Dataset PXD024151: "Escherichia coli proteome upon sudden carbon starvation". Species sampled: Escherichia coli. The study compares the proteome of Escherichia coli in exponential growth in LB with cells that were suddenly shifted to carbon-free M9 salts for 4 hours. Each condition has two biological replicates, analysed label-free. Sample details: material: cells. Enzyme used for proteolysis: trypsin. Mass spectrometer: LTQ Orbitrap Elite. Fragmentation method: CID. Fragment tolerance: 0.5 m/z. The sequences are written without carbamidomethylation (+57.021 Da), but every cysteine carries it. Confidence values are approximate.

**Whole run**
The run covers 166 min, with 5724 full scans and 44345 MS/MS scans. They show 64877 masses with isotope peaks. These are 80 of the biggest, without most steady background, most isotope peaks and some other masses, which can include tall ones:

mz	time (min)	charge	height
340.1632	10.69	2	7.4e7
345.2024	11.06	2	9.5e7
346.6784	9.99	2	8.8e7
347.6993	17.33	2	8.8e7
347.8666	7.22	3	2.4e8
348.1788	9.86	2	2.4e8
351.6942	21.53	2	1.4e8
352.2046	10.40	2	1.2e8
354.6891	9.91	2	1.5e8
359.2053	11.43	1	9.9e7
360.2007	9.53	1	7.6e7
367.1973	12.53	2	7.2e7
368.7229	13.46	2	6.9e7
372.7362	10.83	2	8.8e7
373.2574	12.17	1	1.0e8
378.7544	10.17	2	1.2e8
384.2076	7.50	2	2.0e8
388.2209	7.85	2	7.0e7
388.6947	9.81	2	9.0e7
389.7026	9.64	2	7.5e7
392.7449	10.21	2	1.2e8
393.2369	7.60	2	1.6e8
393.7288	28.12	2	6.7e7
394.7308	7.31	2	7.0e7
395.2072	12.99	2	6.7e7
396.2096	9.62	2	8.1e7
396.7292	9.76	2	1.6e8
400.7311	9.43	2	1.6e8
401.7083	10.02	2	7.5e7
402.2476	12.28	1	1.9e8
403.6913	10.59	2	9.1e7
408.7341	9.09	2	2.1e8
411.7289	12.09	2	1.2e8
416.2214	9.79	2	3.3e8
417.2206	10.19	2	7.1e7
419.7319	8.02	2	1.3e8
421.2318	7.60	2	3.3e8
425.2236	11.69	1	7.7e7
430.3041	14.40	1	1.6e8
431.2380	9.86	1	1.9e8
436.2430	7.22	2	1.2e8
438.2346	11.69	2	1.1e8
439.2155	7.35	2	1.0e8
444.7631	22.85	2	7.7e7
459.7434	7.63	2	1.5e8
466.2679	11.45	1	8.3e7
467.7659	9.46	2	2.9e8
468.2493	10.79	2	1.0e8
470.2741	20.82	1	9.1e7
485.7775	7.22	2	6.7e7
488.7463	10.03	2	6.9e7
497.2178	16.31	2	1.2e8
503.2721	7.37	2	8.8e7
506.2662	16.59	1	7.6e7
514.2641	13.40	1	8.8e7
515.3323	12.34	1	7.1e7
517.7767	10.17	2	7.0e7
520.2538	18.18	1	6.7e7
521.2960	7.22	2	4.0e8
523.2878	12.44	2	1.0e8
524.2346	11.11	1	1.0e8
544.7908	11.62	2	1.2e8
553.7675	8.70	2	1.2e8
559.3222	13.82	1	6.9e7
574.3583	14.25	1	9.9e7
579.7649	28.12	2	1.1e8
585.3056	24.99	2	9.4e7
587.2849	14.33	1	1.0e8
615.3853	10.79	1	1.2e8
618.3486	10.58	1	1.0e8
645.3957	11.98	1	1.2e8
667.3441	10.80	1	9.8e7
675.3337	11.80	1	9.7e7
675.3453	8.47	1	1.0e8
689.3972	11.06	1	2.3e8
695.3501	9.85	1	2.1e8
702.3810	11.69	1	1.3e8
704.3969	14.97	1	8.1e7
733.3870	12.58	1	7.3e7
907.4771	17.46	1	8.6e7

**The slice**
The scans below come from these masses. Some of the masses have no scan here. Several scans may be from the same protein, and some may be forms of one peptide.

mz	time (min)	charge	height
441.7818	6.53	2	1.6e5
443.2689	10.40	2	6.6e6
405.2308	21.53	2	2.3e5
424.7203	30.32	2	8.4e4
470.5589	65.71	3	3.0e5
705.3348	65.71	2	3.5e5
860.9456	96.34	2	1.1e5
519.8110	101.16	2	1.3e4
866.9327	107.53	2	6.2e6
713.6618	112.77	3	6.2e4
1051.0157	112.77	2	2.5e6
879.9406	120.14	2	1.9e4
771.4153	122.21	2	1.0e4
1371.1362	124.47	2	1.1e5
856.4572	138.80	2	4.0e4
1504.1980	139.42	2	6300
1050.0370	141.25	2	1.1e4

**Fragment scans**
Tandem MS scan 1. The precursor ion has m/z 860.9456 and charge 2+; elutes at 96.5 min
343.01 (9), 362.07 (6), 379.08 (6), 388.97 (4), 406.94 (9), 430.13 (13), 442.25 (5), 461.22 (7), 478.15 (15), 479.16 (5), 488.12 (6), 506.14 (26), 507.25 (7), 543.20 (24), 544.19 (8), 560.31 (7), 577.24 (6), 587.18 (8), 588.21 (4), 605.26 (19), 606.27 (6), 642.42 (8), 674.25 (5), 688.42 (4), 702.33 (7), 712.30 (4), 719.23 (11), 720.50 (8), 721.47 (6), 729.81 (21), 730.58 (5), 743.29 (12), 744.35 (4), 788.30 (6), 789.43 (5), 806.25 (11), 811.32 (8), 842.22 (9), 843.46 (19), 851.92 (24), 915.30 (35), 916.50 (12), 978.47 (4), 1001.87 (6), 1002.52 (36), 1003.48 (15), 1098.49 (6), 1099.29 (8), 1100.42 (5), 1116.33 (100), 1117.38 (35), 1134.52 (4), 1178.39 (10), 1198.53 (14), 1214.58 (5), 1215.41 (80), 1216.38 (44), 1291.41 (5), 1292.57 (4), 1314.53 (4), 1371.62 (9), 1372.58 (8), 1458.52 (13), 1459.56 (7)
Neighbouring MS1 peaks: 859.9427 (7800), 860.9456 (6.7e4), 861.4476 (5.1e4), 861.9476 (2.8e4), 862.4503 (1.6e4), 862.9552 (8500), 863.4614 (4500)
Match: VYSGVVNSGDTVLN(-nh3)SVK
Match confidence: 70%
Lower-ranked matches: none of these (30%)
Protein: Elongation factor G (fusA, P0A6N0), if the peptide is right
Peak annotations:
| m/z | ion |
|---|---|
| 379.08 | a4 |
| 388.97 | b4-H2O |
| 406.94 | b4 |
| 430.13 | y4 |
| 478.15 | a5 |
| 488.12 | b5-H2O |
| 506.14 | b5 |
| 507.25 | b5+i |
| 543.20 | y5 |
| 544.19 | y5+i |
| 577.24 | a6 |
| 587.18 | b6-H2O |
| 588.21 | b6-H2O+i |
| 605.26 | b6 |
| 606.27 | b6+i |
| 702.33 | b7-NH3 |
| 719.23 | b7 |
| 729.81 | y15^2 |
| 743.29 | y7 |
| 744.35 | y7+i |
| 788.30 | b8-H2O |
| 806.25 | b8 |
| 811.32 | y16^2 |
| 851.92 | p-H2O^2 |
| 915.30 | y9 |
| 916.50 | y9+i |
| 1002.52 | y10 |
| 1003.48 | y10+i |
| 1098.49 | y11-H2O |
| 1099.29 | y11-NH3 |
| 1100.42 | y11-NH3+i |
| 1116.33 | y11 |
| 1117.38 | y11+i |
| 1178.39 | b12 |
| 1198.53 | y12-NH3 |
| 1215.41 | y12 |
| 1216.38 | y12+i |
| 1291.41 | b13 |
| 1292.57 | b13+i |
| 1314.53 | y13 |
| 1371.62 | y14 |
| 1372.58 | y14+i |
| 1458.52 | y15 or b15-NH3 |

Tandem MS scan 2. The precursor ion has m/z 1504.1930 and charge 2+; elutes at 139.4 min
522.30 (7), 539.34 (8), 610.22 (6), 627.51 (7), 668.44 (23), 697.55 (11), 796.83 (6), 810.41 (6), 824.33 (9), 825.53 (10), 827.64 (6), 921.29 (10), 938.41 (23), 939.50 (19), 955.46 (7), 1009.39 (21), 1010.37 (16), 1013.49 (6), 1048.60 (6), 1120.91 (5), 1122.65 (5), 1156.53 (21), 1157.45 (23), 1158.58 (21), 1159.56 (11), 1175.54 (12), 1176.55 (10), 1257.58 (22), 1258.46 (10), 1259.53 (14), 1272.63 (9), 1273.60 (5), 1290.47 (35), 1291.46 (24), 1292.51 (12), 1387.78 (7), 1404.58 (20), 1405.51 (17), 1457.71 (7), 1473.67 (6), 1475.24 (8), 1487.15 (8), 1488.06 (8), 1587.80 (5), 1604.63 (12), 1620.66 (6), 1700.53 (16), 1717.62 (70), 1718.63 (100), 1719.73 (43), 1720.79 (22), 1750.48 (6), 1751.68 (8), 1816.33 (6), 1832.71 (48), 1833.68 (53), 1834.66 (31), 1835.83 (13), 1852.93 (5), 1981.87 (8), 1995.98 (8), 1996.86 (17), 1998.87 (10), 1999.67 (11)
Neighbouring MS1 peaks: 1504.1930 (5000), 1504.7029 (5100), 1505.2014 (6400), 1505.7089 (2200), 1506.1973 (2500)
Match: AAENLQSLQGYDPSEFTFANGVFCDVK
Match confidence: 99%
Lower-ranked matches: -
Protein: Uncharacterized protein YcgJ (ycgJ, P76001)
Peak annotations:
| m/z | ion |
|---|---|
| 610.22 | b6-NH3 |
| 810.41 | b8-NH3 |
| 824.33 | y7 |
| 921.29 | y8-NH3 |
| 938.41 | y8 or b9-NH3 |
| 955.46 | b9 |
| 1009.39 | y9 |
| 1010.37 | y9+i |
| 1156.53 | y10 |
| 1157.45 | b11-H2O |
| 1158.58 | b11-H2O+i |
| 1175.54 | b11 |
| 1176.55 | b11+i |
| 1257.58 | y11 |
| 1258.46 | y11+i |
| 1272.63 | b12-H2O |
| 1290.47 | b12 |
| 1291.46 | b12+i |
| 1404.58 | y12 |
| 1405.51 | y12+i |
| 1457.71 | b14-NH3 |
| 1620.66 | y14 |
| 1717.62 | y15 |
| 1832.71 | y16 |
| 1833.68 | y16+i |
| 1981.87 | b18-NH3 |
| 1995.98 | y17 |
| 1998.87 | b18 |
| 1999.67 | b18+i |

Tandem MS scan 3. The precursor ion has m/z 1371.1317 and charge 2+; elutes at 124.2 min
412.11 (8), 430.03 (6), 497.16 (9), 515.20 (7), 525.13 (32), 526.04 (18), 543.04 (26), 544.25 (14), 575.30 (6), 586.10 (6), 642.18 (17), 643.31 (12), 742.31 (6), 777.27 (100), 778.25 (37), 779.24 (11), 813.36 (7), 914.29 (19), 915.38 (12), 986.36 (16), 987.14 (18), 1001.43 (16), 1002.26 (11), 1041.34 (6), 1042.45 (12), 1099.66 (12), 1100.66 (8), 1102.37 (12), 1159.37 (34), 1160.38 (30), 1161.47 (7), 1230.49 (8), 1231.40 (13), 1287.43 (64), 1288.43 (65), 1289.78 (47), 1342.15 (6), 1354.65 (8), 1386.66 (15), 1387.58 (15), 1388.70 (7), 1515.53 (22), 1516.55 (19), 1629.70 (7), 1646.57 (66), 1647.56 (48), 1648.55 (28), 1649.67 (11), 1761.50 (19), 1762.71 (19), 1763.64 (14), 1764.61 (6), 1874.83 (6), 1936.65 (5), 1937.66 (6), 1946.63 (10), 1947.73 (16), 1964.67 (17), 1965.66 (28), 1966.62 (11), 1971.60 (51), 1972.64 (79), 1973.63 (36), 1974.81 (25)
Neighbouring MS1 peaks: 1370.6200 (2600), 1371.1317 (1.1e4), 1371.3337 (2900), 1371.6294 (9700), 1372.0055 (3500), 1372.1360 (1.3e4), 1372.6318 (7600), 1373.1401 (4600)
Match: (pyro)-QGCTIVQPLDMEVGAGTSHPMTCLR
Match confidence: 99%
Lower-ranked matches: -
Protein: Glycine--tRNA ligase alpha subunit (glyQ, P00960)
Peak annotations:
| m/z | ion |
|---|---|
| 412.11 | b4-H2O |
| 515.20 | a5 |
| 525.13 | b5-H2O |
| 543.04 | b5 |
| 642.18 | b6 |
| 742.31 | a7 |
| 777.27 | y6 |
| 778.25 | y6+i |
| 914.29 | y7 |
| 915.38 | y7+i |
| 986.36 | y18^2 |
| 1001.43 | y8 |
| 1002.26 | y8+i |
| 1041.34 | y19-H2O^2 |
| 1102.37 | y9 |
| 1159.37 | y10 |
| 1160.38 | y10+i |
| 1230.49 | y11 |
| 1287.43 | y12 |
| 1288.43 | y12+i |
| 1386.66 | y13 |
| 1387.58 | y13+i |
| 1515.53 | y14 |
| 1516.55 | y14+i |
| 1629.70 | y15-NH3 |
| 1646.57 | y15 |
| 1647.56 | y15+i |
| 1761.50 | y16 |
| 1874.83 | y17 |
| 1936.65 | a19 |
| 1946.63 | b19-H2O |
| 1947.73 | b19-NH3 |
| 1964.67 | b19 |
| 1971.60 | y18 |

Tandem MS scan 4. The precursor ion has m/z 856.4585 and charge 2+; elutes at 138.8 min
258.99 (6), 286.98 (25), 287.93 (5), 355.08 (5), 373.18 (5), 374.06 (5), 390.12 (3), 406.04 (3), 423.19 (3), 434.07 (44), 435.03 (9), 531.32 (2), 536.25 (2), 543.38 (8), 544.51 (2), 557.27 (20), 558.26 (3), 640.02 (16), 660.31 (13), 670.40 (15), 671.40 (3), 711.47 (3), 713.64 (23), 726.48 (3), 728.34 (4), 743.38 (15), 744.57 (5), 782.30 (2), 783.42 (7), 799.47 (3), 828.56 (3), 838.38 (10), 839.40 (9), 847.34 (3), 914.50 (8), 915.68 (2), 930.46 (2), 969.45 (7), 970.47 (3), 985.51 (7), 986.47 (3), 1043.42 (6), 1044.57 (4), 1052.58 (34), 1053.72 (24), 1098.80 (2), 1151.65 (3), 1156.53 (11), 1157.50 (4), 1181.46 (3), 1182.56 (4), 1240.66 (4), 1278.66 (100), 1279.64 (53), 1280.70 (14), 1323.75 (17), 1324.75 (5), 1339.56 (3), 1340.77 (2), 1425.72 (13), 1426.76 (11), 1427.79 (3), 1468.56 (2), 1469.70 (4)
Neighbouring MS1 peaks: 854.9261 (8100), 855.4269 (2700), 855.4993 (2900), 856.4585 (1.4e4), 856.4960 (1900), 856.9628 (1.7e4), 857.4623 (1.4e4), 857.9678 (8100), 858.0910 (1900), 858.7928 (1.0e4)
Match: (+26)-MEFPEPVISIAVEPK
Match confidence: 85%
Lower-ranked matches: none of these (15%)
Protein: Elongation factor G (fusA, P0A6N0)
Peak annotations:
| m/z | ion |
|---|---|
| 258.99 | a2 |
| 286.98 | b2 |
| 355.08 | y3-H2O |
| 373.18 | y3 |
| 406.04 | a3 |
| 434.07 | b3 |
| 435.03 | b3+i |
| 531.32 | b4 |
| 543.38 | y5 |
| 544.51 | y5+i |
| 640.02 | y12^2 |
| 660.31 | b5 |
| 713.64 | y13^2 |
| 743.38 | y7 |
| 744.57 | y7+i |
| 838.38 | b7-H2O |
| 969.45 | b8 |
| 970.47 | b8+i |
| 1052.58 | y10 |
| 1053.72 | y10+i |
| 1151.65 | b10-H2O |
| 1240.66 | b11 |
| 1278.66 | y12 |
| 1279.64 | y12+i |
| 1339.56 | b12 |
| 1425.72 | y13 |
| 1426.76 | y13+i |
| 1468.56 | b13 |

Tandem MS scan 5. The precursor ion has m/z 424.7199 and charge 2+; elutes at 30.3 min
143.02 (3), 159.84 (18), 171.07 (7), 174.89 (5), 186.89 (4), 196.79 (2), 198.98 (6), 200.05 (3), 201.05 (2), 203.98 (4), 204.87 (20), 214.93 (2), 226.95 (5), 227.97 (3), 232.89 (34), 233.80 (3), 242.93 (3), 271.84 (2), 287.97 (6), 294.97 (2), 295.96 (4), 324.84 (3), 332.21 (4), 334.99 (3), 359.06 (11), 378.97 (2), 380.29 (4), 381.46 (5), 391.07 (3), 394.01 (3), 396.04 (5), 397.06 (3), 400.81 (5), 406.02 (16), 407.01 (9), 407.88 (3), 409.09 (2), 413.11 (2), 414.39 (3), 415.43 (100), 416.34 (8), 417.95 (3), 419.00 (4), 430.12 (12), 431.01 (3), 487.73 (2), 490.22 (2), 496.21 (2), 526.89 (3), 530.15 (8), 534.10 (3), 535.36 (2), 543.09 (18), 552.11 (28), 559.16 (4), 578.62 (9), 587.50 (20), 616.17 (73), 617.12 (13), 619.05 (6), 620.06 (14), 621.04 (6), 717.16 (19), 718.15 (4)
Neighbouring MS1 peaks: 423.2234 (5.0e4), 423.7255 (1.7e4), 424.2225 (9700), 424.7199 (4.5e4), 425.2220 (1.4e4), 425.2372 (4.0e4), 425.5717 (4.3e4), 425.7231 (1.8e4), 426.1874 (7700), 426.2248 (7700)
Match: MTGEAALR
Match confidence: 99%
Lower-ranked matches: -
Protein: Bifunctional NAD(P)H-hydrate repair enzyme Nnr (nnr, P31806)
Peak annotations:
| m/z | ion |
|---|---|
| 174.89 | y1 |
| 204.87 | a2 |
| 214.93 | b2-H2O |
| 232.89 | b2 |
| 271.84 | b3-H2O |
| 287.97 | y2 |
| 359.06 | y3 |
| 413.11 | y4-NH3 |
| 415.43 | p-H2O^2 |
| 419.00 | b4 |
| 430.12 | y4 |
| 431.01 | y4+i |
| 543.09 | b6-H2O |
| 559.16 | y5 |
| 616.17 | y6 |
| 617.12 | y6+i |
| 717.16 | y7 |
| 718.15 | y7+i |

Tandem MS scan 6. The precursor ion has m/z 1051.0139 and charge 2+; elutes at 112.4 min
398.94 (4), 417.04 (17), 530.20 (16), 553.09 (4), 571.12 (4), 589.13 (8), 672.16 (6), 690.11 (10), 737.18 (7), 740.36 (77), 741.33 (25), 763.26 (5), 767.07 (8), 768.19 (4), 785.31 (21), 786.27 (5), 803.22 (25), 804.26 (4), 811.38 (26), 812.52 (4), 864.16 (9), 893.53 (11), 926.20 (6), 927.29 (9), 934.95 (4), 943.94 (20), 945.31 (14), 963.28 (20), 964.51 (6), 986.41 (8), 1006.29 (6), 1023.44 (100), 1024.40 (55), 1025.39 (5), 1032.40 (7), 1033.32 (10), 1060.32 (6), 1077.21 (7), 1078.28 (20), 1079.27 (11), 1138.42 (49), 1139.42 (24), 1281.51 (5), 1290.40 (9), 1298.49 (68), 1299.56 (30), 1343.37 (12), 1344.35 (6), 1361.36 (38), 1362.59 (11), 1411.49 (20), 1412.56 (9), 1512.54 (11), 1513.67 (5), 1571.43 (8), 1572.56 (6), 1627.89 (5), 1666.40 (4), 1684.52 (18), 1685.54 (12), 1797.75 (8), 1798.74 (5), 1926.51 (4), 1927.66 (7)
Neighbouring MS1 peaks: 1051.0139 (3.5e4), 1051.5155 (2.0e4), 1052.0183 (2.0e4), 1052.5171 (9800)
Match: DVTTGDTLCDPDAPIILER
Match confidence: 99%
Lower-ranked matches: -
Protein: Elongation factor G (fusA, P0A6N0)
Peak annotations:
| m/z | ion |
|---|---|
| 417.04 | b4 or y3 |
| 530.20 | y4 |
| 571.12 | b6-H2O |
| 589.13 | b6 |
| 672.16 | b7-H2O |
| 690.11 | b7 |
| 740.36 | y6 |
| 741.33 | y6+i |
| 785.31 | b8-H2O |
| 786.27 | b8-H2O+i |
| 803.22 | b8 |
| 804.26 | b8+i |
| 811.38 | y7 |
| 812.52 | y7+i |
| 893.53 | y16^2 |
| 934.95 | y17-H2O^2 |
| 943.94 | y17^2 |
| 945.31 | b9-H2O |
| 963.28 | b9 |
| 1023.44 | y9 |
| 1024.40 | y9+i |
| 1060.32 | b10-H2O |
| 1078.28 | b10 |
| 1079.27 | b10+i |
| 1138.42 | y10 |
| 1139.42 | y10+i |
| 1281.51 | y11-NH3 |
| 1290.40 | b12 |
| 1298.49 | y11 |
| 1299.56 | y11+i |
| 1343.37 | b13-H2O |
| 1344.35 | b13-H2O+i |
| 1361.36 | b13 |
| 1411.49 | y12 |
| 1412.56 | y12+i |
| 1512.54 | y13 |
| 1513.67 | y13+i |
| 1571.43 | b15 |
| 1572.56 | b15+i |
| 1684.52 | b16 or y15 |
| 1797.75 | b17 |
| 1798.74 | b17+i |

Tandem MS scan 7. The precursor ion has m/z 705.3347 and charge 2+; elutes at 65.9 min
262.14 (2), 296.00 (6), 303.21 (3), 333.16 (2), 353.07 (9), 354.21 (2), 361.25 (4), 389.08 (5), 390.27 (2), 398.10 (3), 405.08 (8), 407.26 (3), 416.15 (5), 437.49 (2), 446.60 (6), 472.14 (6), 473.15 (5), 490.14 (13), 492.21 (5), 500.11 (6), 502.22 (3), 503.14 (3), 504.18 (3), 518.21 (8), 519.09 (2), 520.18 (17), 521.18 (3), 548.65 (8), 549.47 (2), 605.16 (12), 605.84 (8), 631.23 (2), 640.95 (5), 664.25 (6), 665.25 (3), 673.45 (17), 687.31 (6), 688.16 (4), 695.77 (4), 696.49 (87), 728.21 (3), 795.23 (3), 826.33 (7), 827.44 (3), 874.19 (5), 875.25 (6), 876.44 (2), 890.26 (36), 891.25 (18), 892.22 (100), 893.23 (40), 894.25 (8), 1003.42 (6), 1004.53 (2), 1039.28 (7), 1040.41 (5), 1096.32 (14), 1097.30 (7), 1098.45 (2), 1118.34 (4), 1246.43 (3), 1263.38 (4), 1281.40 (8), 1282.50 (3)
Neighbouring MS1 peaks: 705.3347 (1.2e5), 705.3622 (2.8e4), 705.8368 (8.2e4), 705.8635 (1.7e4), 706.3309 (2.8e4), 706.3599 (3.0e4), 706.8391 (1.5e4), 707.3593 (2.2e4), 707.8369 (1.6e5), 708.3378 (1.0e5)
Match: EALGFPMCNKDK
Match confidence: 99%
Lower-ranked matches: -
Protein: Glycine--tRNA ligase alpha subunit (glyQ, P00960)
Peak annotations:
| m/z | ion |
|---|---|
| 262.14 | y2 |
| 296.00 | b3-H2O |
| 353.07 | b4-H2O |
| 354.21 | b4-H2O+i |
| 490.14 | a5 |
| 500.11 | b5-H2O |
| 518.21 | b5 |
| 519.09 | b5+i |
| 520.18 | y8^2 |
| 548.65 | y9^2 |
| 605.16 | y10^2 |
| 664.25 | y5 |
| 665.25 | y5+i |
| 696.49 | p-H2O^2 |
| 728.21 | b7-H2O |
| 795.23 | y6 |
| 874.19 | y7-H2O |
| 875.25 | y7-NH3 |
| 876.44 | y7-NH3+i |
| 892.22 | y7 |
| 893.23 | y7+i |
| 1039.28 | y8 |
| 1040.41 | y8+i |
| 1096.32 | y9 |
| 1097.30 | y9+i |
| 1246.43 | b11-NH3 |

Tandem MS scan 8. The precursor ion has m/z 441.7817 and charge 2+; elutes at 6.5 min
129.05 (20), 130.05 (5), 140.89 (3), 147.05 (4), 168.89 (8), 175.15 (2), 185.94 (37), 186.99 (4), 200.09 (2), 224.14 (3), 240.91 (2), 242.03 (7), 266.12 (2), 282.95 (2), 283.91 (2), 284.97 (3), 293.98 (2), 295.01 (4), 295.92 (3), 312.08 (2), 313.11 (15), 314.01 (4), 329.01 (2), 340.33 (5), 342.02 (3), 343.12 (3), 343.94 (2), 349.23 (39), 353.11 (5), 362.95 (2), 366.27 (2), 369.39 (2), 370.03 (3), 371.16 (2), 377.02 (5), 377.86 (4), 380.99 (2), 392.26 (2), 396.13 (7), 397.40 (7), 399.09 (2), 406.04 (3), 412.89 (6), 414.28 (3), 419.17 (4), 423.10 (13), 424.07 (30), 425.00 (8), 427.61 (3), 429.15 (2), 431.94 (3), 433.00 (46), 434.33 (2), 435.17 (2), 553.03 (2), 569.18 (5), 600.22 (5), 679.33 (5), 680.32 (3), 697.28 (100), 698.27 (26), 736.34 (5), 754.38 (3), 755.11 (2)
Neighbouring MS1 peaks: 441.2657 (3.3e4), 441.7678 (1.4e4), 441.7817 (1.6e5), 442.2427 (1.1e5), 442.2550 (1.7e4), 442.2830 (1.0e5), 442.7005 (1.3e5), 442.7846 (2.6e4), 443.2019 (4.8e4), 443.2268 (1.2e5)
Match: GKPTRPVK
Match confidence: 95%
Lower-ranked matches: -
Protein: Penicillin-binding protein 1B (mrcB, P02919)
Peak annotations:
| m/z | ion |
|---|---|
| 129.05 | y1-H2O |
| 147.05 | y1 |
| 168.89 | b2-NH3 |
| 185.94 | b2 |
| 266.12 | b3-NH3 |
| 282.95 | b3 |
| 349.23 | y6^2 |
| 433.00 | p-H2O^2 |
| 600.22 | y5 |
| 679.33 | y6-H2O |
| 697.28 | y6 |
| 698.27 | y6+i |
| 736.34 | b7 |

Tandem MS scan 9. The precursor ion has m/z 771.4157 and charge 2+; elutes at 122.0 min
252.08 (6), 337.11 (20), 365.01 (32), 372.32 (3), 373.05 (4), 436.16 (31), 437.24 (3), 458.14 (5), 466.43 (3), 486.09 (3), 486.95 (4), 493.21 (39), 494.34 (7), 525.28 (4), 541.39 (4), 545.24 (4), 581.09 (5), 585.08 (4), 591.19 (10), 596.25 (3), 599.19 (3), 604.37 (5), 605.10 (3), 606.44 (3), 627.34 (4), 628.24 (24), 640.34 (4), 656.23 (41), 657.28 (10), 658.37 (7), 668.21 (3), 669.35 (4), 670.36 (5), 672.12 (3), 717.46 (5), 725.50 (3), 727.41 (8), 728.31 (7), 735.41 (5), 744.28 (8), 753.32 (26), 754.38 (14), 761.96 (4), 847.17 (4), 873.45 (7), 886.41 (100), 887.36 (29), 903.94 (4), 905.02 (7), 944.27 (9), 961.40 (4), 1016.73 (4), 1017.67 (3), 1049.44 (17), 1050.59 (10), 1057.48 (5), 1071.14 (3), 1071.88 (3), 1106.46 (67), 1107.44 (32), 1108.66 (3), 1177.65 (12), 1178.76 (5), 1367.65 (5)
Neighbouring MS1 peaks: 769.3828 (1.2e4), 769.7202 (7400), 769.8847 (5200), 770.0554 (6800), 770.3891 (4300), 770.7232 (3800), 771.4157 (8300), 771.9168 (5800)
Match: (+26)-AGPLAGYPVVDMGIR
Match confidence: 90%
Lower-ranked matches: -
Protein: Elongation factor G (fusA, P0A6N0)
Peak annotations:
| m/z | ion |
|---|---|
| 252.08 | b3 |
| 337.11 | a4 |
| 365.01 | b4 |
| 436.16 | b5 |
| 437.24 | b5+i |
| 458.14 | y4-H2O |
| 493.21 | b6 |
| 494.34 | b6+i |
| 525.28 | y9^2 |
| 591.19 | y5 |
| 628.24 | a7 |
| 656.23 | b7 |
| 657.28 | b7+i |
| 735.41 | b8-H2O |
| 753.32 | b8 |
| 754.38 | b8+i |
| 886.41 | y8 |
| 887.36 | y8+i |
| 1049.44 | y9 |
| 1050.59 | y9+i |
| 1106.46 | y10 |
| 1107.44 | y10+i |
| 1177.65 | y11 |
| 1178.76 | y11+i |
| 1367.65 | b14 |

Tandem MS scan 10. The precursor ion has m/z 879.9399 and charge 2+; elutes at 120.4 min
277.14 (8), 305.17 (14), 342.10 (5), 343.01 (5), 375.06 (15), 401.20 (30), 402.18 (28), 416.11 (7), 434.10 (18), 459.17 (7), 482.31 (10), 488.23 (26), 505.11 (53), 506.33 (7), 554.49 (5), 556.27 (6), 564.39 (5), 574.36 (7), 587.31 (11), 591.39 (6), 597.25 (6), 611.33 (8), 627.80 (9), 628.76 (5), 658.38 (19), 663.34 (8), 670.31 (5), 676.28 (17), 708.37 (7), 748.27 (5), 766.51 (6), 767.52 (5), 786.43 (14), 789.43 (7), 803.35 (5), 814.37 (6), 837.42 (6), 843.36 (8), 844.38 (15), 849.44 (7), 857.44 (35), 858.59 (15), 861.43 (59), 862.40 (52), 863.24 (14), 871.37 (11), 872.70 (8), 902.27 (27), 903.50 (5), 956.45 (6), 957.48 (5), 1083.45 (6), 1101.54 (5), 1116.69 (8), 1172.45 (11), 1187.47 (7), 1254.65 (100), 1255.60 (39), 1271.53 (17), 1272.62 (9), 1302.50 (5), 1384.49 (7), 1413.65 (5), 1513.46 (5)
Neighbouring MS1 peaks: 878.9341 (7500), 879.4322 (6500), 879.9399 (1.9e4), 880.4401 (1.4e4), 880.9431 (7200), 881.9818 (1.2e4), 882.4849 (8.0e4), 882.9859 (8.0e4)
Match: (+26)-YDEAPSNVAQAVIEAR
Match confidence: 90%
Lower-ranked matches: -
Protein: Elongation factor G (fusA, P0A6N0)
Peak annotations:
| m/z | ion |
|---|---|
| 277.14 | a2 |
| 305.17 | b2 |
| 375.06 | y3 |
| 416.11 | b3-H2O |
| 434.10 | b3 |
| 488.23 | y4 |
| 505.11 | b4 |
| 587.31 | y5 |
| 627.80 | y12^2 |
| 658.38 | y6 |
| 663.34 | y13^2 |
| 786.43 | y7 |
| 803.35 | b7 |
| 857.44 | y8 |
| 858.59 | y8+i |
| 902.27 | b8 |
| 956.45 | y9 |
| 1083.45 | b10-H2O |
| 1101.54 | b10 |
| 1172.45 | b11 |
| 1254.65 | y12 |
| 1255.60 | y12+i |
| 1271.53 | b12 |
| 1272.62 | b12+i |
| 1384.49 | b13 |

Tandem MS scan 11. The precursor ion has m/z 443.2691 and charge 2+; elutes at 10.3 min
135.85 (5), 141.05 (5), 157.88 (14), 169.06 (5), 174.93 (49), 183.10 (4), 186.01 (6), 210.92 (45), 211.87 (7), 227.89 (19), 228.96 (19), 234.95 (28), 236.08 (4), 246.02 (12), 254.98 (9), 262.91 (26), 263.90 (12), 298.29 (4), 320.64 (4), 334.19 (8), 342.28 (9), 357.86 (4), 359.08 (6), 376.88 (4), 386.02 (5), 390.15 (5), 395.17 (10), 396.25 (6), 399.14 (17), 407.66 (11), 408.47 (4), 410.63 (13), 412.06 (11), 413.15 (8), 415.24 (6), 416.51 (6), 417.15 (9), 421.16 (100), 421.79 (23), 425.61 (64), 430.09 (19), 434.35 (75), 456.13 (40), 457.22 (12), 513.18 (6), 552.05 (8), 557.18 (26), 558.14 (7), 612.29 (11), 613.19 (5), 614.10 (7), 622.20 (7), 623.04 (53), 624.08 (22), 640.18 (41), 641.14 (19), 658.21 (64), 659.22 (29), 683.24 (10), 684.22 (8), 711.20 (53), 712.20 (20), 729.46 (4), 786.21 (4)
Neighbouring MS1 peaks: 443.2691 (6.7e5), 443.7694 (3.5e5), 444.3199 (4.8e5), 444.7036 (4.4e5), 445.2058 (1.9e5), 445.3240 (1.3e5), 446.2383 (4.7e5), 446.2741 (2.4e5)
Match: ARTTPIAR
Match confidence: 99%
Lower-ranked matches: -
Protein: Elongation factor G (fusA, P0A6N0)
Peak annotations:
| m/z | ion |
|---|---|
| 157.88 | y1-NH3 |
| 174.93 | y1 |
| 210.92 | b2-NH3 |
| 227.89 | b2 |
| 228.96 | y2-NH3 or y4^2 |
| 246.02 | y2 |
| 359.08 | y3 |
| 407.66 | y7^2 |
| 412.06 | b4-H2O |
| 430.09 | b4 |
| 434.35 | p-H2O^2 |
| 456.13 | y4 |
| 457.22 | y4+i |
| 557.18 | y5 |
| 558.14 | y5+i |
| 622.20 | b6-H2O |
| 640.18 | b6 |
| 641.14 | b6+i |
| 658.21 | y6 |
| 659.22 | y6+i |
| 683.24 | a7 |
| 711.20 | b7 |
| 712.20 | b7+i |

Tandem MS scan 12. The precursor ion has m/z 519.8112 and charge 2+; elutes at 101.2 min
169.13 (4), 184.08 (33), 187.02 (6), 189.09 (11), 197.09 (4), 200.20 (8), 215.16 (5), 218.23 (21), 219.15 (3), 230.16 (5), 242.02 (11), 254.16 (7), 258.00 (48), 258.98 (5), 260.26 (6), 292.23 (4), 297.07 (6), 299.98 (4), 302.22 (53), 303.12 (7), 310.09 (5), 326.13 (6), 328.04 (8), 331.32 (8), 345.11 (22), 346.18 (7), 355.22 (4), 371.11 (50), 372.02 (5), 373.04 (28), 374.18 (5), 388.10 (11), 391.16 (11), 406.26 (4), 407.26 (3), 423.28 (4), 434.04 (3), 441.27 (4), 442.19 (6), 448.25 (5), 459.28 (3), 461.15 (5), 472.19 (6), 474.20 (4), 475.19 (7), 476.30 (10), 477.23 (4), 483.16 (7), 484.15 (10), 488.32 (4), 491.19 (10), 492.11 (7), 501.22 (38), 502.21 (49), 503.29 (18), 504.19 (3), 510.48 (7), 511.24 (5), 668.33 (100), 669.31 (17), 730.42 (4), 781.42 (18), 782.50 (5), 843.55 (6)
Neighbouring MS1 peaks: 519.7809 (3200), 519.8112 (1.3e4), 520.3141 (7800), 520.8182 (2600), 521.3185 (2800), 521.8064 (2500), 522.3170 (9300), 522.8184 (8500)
Match: AWLPVPVTR
Match confidence: 95%
Lower-ranked matches: -
Protein: Sensor histidine kinase EnvZ (envZ, P0AEJ4)
Peak annotations:
| m/z | ion |
|---|---|
| 230.16 | a2 |
| 258.00 | b2 |
| 371.11 | b3 |
| 372.02 | b3+i |
| 391.16 | y7^2 |
| 472.19 | y4 |
| 484.15 | y8^2 |
| 668.33 | y6 |
| 669.31 | y6+i |
| 781.42 | y7 |
| 782.50 | y7+i |

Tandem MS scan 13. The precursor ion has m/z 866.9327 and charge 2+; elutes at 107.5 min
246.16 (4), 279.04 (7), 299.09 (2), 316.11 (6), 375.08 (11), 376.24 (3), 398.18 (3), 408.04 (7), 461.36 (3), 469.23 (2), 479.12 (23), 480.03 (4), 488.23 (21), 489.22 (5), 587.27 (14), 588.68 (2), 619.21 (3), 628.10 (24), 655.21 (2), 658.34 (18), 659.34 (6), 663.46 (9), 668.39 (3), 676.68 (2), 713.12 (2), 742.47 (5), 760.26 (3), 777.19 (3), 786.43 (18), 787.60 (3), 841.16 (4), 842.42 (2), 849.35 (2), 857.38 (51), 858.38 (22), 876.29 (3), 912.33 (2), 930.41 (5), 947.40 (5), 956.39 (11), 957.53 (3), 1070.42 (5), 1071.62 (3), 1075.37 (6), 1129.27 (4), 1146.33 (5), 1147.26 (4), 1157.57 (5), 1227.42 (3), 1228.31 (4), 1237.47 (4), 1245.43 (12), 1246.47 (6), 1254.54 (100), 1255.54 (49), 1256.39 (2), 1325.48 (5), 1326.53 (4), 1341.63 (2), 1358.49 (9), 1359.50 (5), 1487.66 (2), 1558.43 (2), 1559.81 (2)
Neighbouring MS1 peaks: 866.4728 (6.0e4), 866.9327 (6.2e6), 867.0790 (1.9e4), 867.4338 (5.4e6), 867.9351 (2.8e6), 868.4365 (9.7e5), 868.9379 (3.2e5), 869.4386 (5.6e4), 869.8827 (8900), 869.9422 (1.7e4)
Relative to scan 10, the neutral mass is about 26.01 Da lighter. The peaks in common include scan 10's y5, y6, y7, y8, y9, y12, y12^2 and y13^2. Moved by the same mass: that scan's b2 to 279.04, b3 to 408.04, b4 to 479.12, b7 to 777.19, b8 to 876.29.
Match: YDEAPSNVAQAVIEAR
Match confidence: 99%
Lower-ranked matches: -
Protein: Elongation factor G (fusA, P0A6N0)
Peak annotations:
| m/z | ion |
|---|---|
| 246.16 | y2 |
| 279.04 | b2 |
| 375.08 | y3 |
| 376.24 | y3+i |
| 408.04 | b3 |
| 479.12 | b4 |
| 480.03 | b4+i |
| 488.23 | y4 |
| 489.22 | y4+i |
| 587.27 | y5 |
| 628.10 | y12^2 |
| 658.34 | y6 |
| 659.34 | y6+i |
| 663.46 | y13^2 |
| 760.26 | b7-NH3 |
| 777.19 | b7 |
| 786.43 | y7 |
| 787.60 | y7+i |
| 857.38 | y8 |
| 858.38 | y8+i |
| 876.29 | b8 |
| 930.41 | b9-NH3 |
| 947.40 | b9 |
| 956.39 | y9 |
| 957.53 | y9+i |
| 1070.42 | y10 |
| 1075.37 | b10 |
| 1146.33 | b11 |
| 1147.26 | b11+i |
| 1157.57 | y11 |
| 1227.42 | b12-H2O |
| 1237.47 | y12-NH3 |
| 1245.43 | b12 |
| 1246.47 | b12+i |
| 1254.54 | y12 |
| 1255.54 | y12+i |
| 1341.63 | b13-NH3 |
| 1358.49 | b13 |
| 1359.50 | b13+i |
| 1487.66 | b14 |

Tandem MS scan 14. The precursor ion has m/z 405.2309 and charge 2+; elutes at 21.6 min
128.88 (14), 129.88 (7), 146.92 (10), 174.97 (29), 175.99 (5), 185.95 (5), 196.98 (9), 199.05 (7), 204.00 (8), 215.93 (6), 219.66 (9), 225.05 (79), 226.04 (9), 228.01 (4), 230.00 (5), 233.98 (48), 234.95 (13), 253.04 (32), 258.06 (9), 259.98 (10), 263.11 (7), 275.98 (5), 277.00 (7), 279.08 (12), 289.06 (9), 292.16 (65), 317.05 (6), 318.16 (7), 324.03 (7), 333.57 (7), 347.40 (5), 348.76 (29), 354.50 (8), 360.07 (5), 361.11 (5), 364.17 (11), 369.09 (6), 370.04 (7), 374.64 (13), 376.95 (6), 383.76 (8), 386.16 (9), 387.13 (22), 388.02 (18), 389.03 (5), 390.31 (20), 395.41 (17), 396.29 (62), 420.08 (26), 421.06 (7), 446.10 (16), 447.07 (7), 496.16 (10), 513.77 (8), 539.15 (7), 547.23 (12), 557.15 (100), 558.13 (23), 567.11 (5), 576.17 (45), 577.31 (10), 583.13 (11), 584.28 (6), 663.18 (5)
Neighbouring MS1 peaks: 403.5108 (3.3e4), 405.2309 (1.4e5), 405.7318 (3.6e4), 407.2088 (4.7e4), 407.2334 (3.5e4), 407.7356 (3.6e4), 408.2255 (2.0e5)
Match: YQKVGSK
Match confidence: 50%
Lower-ranked matches: YISGITR (10%); none of these (40%)
Protein: Hemolysin toxin protein (hlyA, A0T2X0), if the peptide is right
Peak annotations under the best match:
| m/z | ion |
|---|---|
| 128.88 | y1-H2O |
| 146.92 | y1 |
| 215.93 | y2-H2O |
| 233.98 | y2 |
| 292.16 | b2 |
| 390.31 | y4 |
| 396.29 | p-H2O^2 |
| 420.08 | b3 |
| 421.06 | b3+i |
| 576.17 | b5 |
| 577.31 | b5+i |
| 663.18 | b6 |

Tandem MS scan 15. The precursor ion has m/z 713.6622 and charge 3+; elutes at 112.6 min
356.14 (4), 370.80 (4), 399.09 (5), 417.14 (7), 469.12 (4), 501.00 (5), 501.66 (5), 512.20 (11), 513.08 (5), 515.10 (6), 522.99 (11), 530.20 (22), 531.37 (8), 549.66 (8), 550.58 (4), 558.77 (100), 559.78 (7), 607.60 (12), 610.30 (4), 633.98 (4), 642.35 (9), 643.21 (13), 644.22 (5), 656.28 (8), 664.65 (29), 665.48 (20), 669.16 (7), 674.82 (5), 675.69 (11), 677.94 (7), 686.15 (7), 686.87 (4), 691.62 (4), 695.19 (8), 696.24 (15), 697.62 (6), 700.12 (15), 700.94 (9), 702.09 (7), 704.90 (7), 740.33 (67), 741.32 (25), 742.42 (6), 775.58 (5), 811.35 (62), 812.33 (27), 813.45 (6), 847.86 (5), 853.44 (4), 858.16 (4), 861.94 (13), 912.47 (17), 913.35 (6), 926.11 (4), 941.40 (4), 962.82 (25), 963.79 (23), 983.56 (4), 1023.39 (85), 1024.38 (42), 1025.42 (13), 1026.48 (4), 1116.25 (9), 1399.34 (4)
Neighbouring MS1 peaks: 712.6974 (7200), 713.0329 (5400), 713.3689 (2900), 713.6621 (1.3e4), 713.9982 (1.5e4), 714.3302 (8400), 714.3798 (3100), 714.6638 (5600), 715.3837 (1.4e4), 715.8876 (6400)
Match: no reliable match

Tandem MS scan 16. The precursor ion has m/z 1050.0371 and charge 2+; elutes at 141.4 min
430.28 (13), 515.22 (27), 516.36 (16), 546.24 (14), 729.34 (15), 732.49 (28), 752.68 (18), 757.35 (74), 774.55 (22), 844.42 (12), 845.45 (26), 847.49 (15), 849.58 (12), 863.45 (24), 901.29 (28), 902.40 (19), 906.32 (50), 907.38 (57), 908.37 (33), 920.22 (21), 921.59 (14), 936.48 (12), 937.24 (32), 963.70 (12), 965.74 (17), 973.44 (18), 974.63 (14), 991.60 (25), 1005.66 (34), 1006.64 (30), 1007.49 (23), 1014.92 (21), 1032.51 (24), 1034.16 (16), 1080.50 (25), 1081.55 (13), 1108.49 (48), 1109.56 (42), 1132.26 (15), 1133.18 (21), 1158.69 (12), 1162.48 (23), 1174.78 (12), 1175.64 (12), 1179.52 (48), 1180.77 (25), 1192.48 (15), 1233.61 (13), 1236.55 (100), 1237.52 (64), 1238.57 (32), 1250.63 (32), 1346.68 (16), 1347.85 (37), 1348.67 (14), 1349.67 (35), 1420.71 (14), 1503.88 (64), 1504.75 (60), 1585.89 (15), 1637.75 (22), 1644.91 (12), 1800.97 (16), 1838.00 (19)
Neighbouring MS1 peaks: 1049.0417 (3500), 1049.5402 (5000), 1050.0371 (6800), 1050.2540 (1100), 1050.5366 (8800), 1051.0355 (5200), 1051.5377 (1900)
Match: AGQGSYDALGAGMYTLLSVPK
Match confidence: 99%
Lower-ranked matches: -
Protein: Lipopolysaccharide export system permease protein LptG (lptG, P0ADC6)
Peak annotations:
| m/z | ion |
|---|---|
| 430.28 | y4 |
| 757.35 | y7 |
| 920.22 | b10 |
| 1014.92 | y20^2 |
| 1108.49 | y10 |
| 1109.56 | y10+i |
| 1162.48 | y11-NH3 |
| 1179.52 | y11 |
| 1236.55 | y12 |
| 1237.52 | y12+i |
| 1349.67 | y13 |
| 1420.71 | y14 |

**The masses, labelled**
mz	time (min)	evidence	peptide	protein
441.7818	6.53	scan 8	GKPTRPVK	mrcB
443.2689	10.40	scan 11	ARTTPIAR	fusA
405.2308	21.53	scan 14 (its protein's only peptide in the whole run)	YQKVGSK (uncertain)	hlyA, if the peptide is right (rests on one peptide)
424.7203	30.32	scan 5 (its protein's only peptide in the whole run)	MTGEAALR	nnr (rests on one peptide)
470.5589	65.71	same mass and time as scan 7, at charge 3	EALGFPMCNKDK	glyQ
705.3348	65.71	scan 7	EALGFPMCNKDK	glyQ
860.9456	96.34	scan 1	VYSGVVNSGDTVLN(-nh3)SVK (uncertain)	fusA, if the peptide is right
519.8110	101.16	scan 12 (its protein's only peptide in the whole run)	AWLPVPVTR	envZ (rests on one peptide)
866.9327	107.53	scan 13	YDEAPSNVAQAVIEAR	fusA
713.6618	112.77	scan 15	unlabelled	-
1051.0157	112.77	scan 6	DVTTGDTLCDPDAPIILER	fusA
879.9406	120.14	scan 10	(+26)-YDEAPSNVAQAVIEAR	fusA
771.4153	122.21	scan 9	(+26)-AGPLAGYPVVDMGIR	fusA
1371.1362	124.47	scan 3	(pyro)-QGCTIVQPLDMEVGAGTSHPMTCLR	glyQ
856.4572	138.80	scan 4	(+26)-MEFPEPVISIAVEPK	fusA
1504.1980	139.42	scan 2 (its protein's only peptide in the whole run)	AAENLQSLQGYDPSEFTFANGVFCDVK	ycgJ (rests on one peptide)
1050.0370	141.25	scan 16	AGQGSYDALGAGMYTLLSVPK	lptG

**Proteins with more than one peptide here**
- Scans 3 and 7: 2 peptides of Glycine--tRNA ligase alpha subunit (glyQ, P00960). These scans cover residues 23-47 and 292-303 of its 303 residues.
- Scans 4, 6, 9, 10, 11 and 13: 5 peptides of Elongation factor G (fusA, P0A6N0). These scans cover residues 2-9, 390-423, 563-577 and 687-702 of its 704 residues. Scan 1 may belong here too.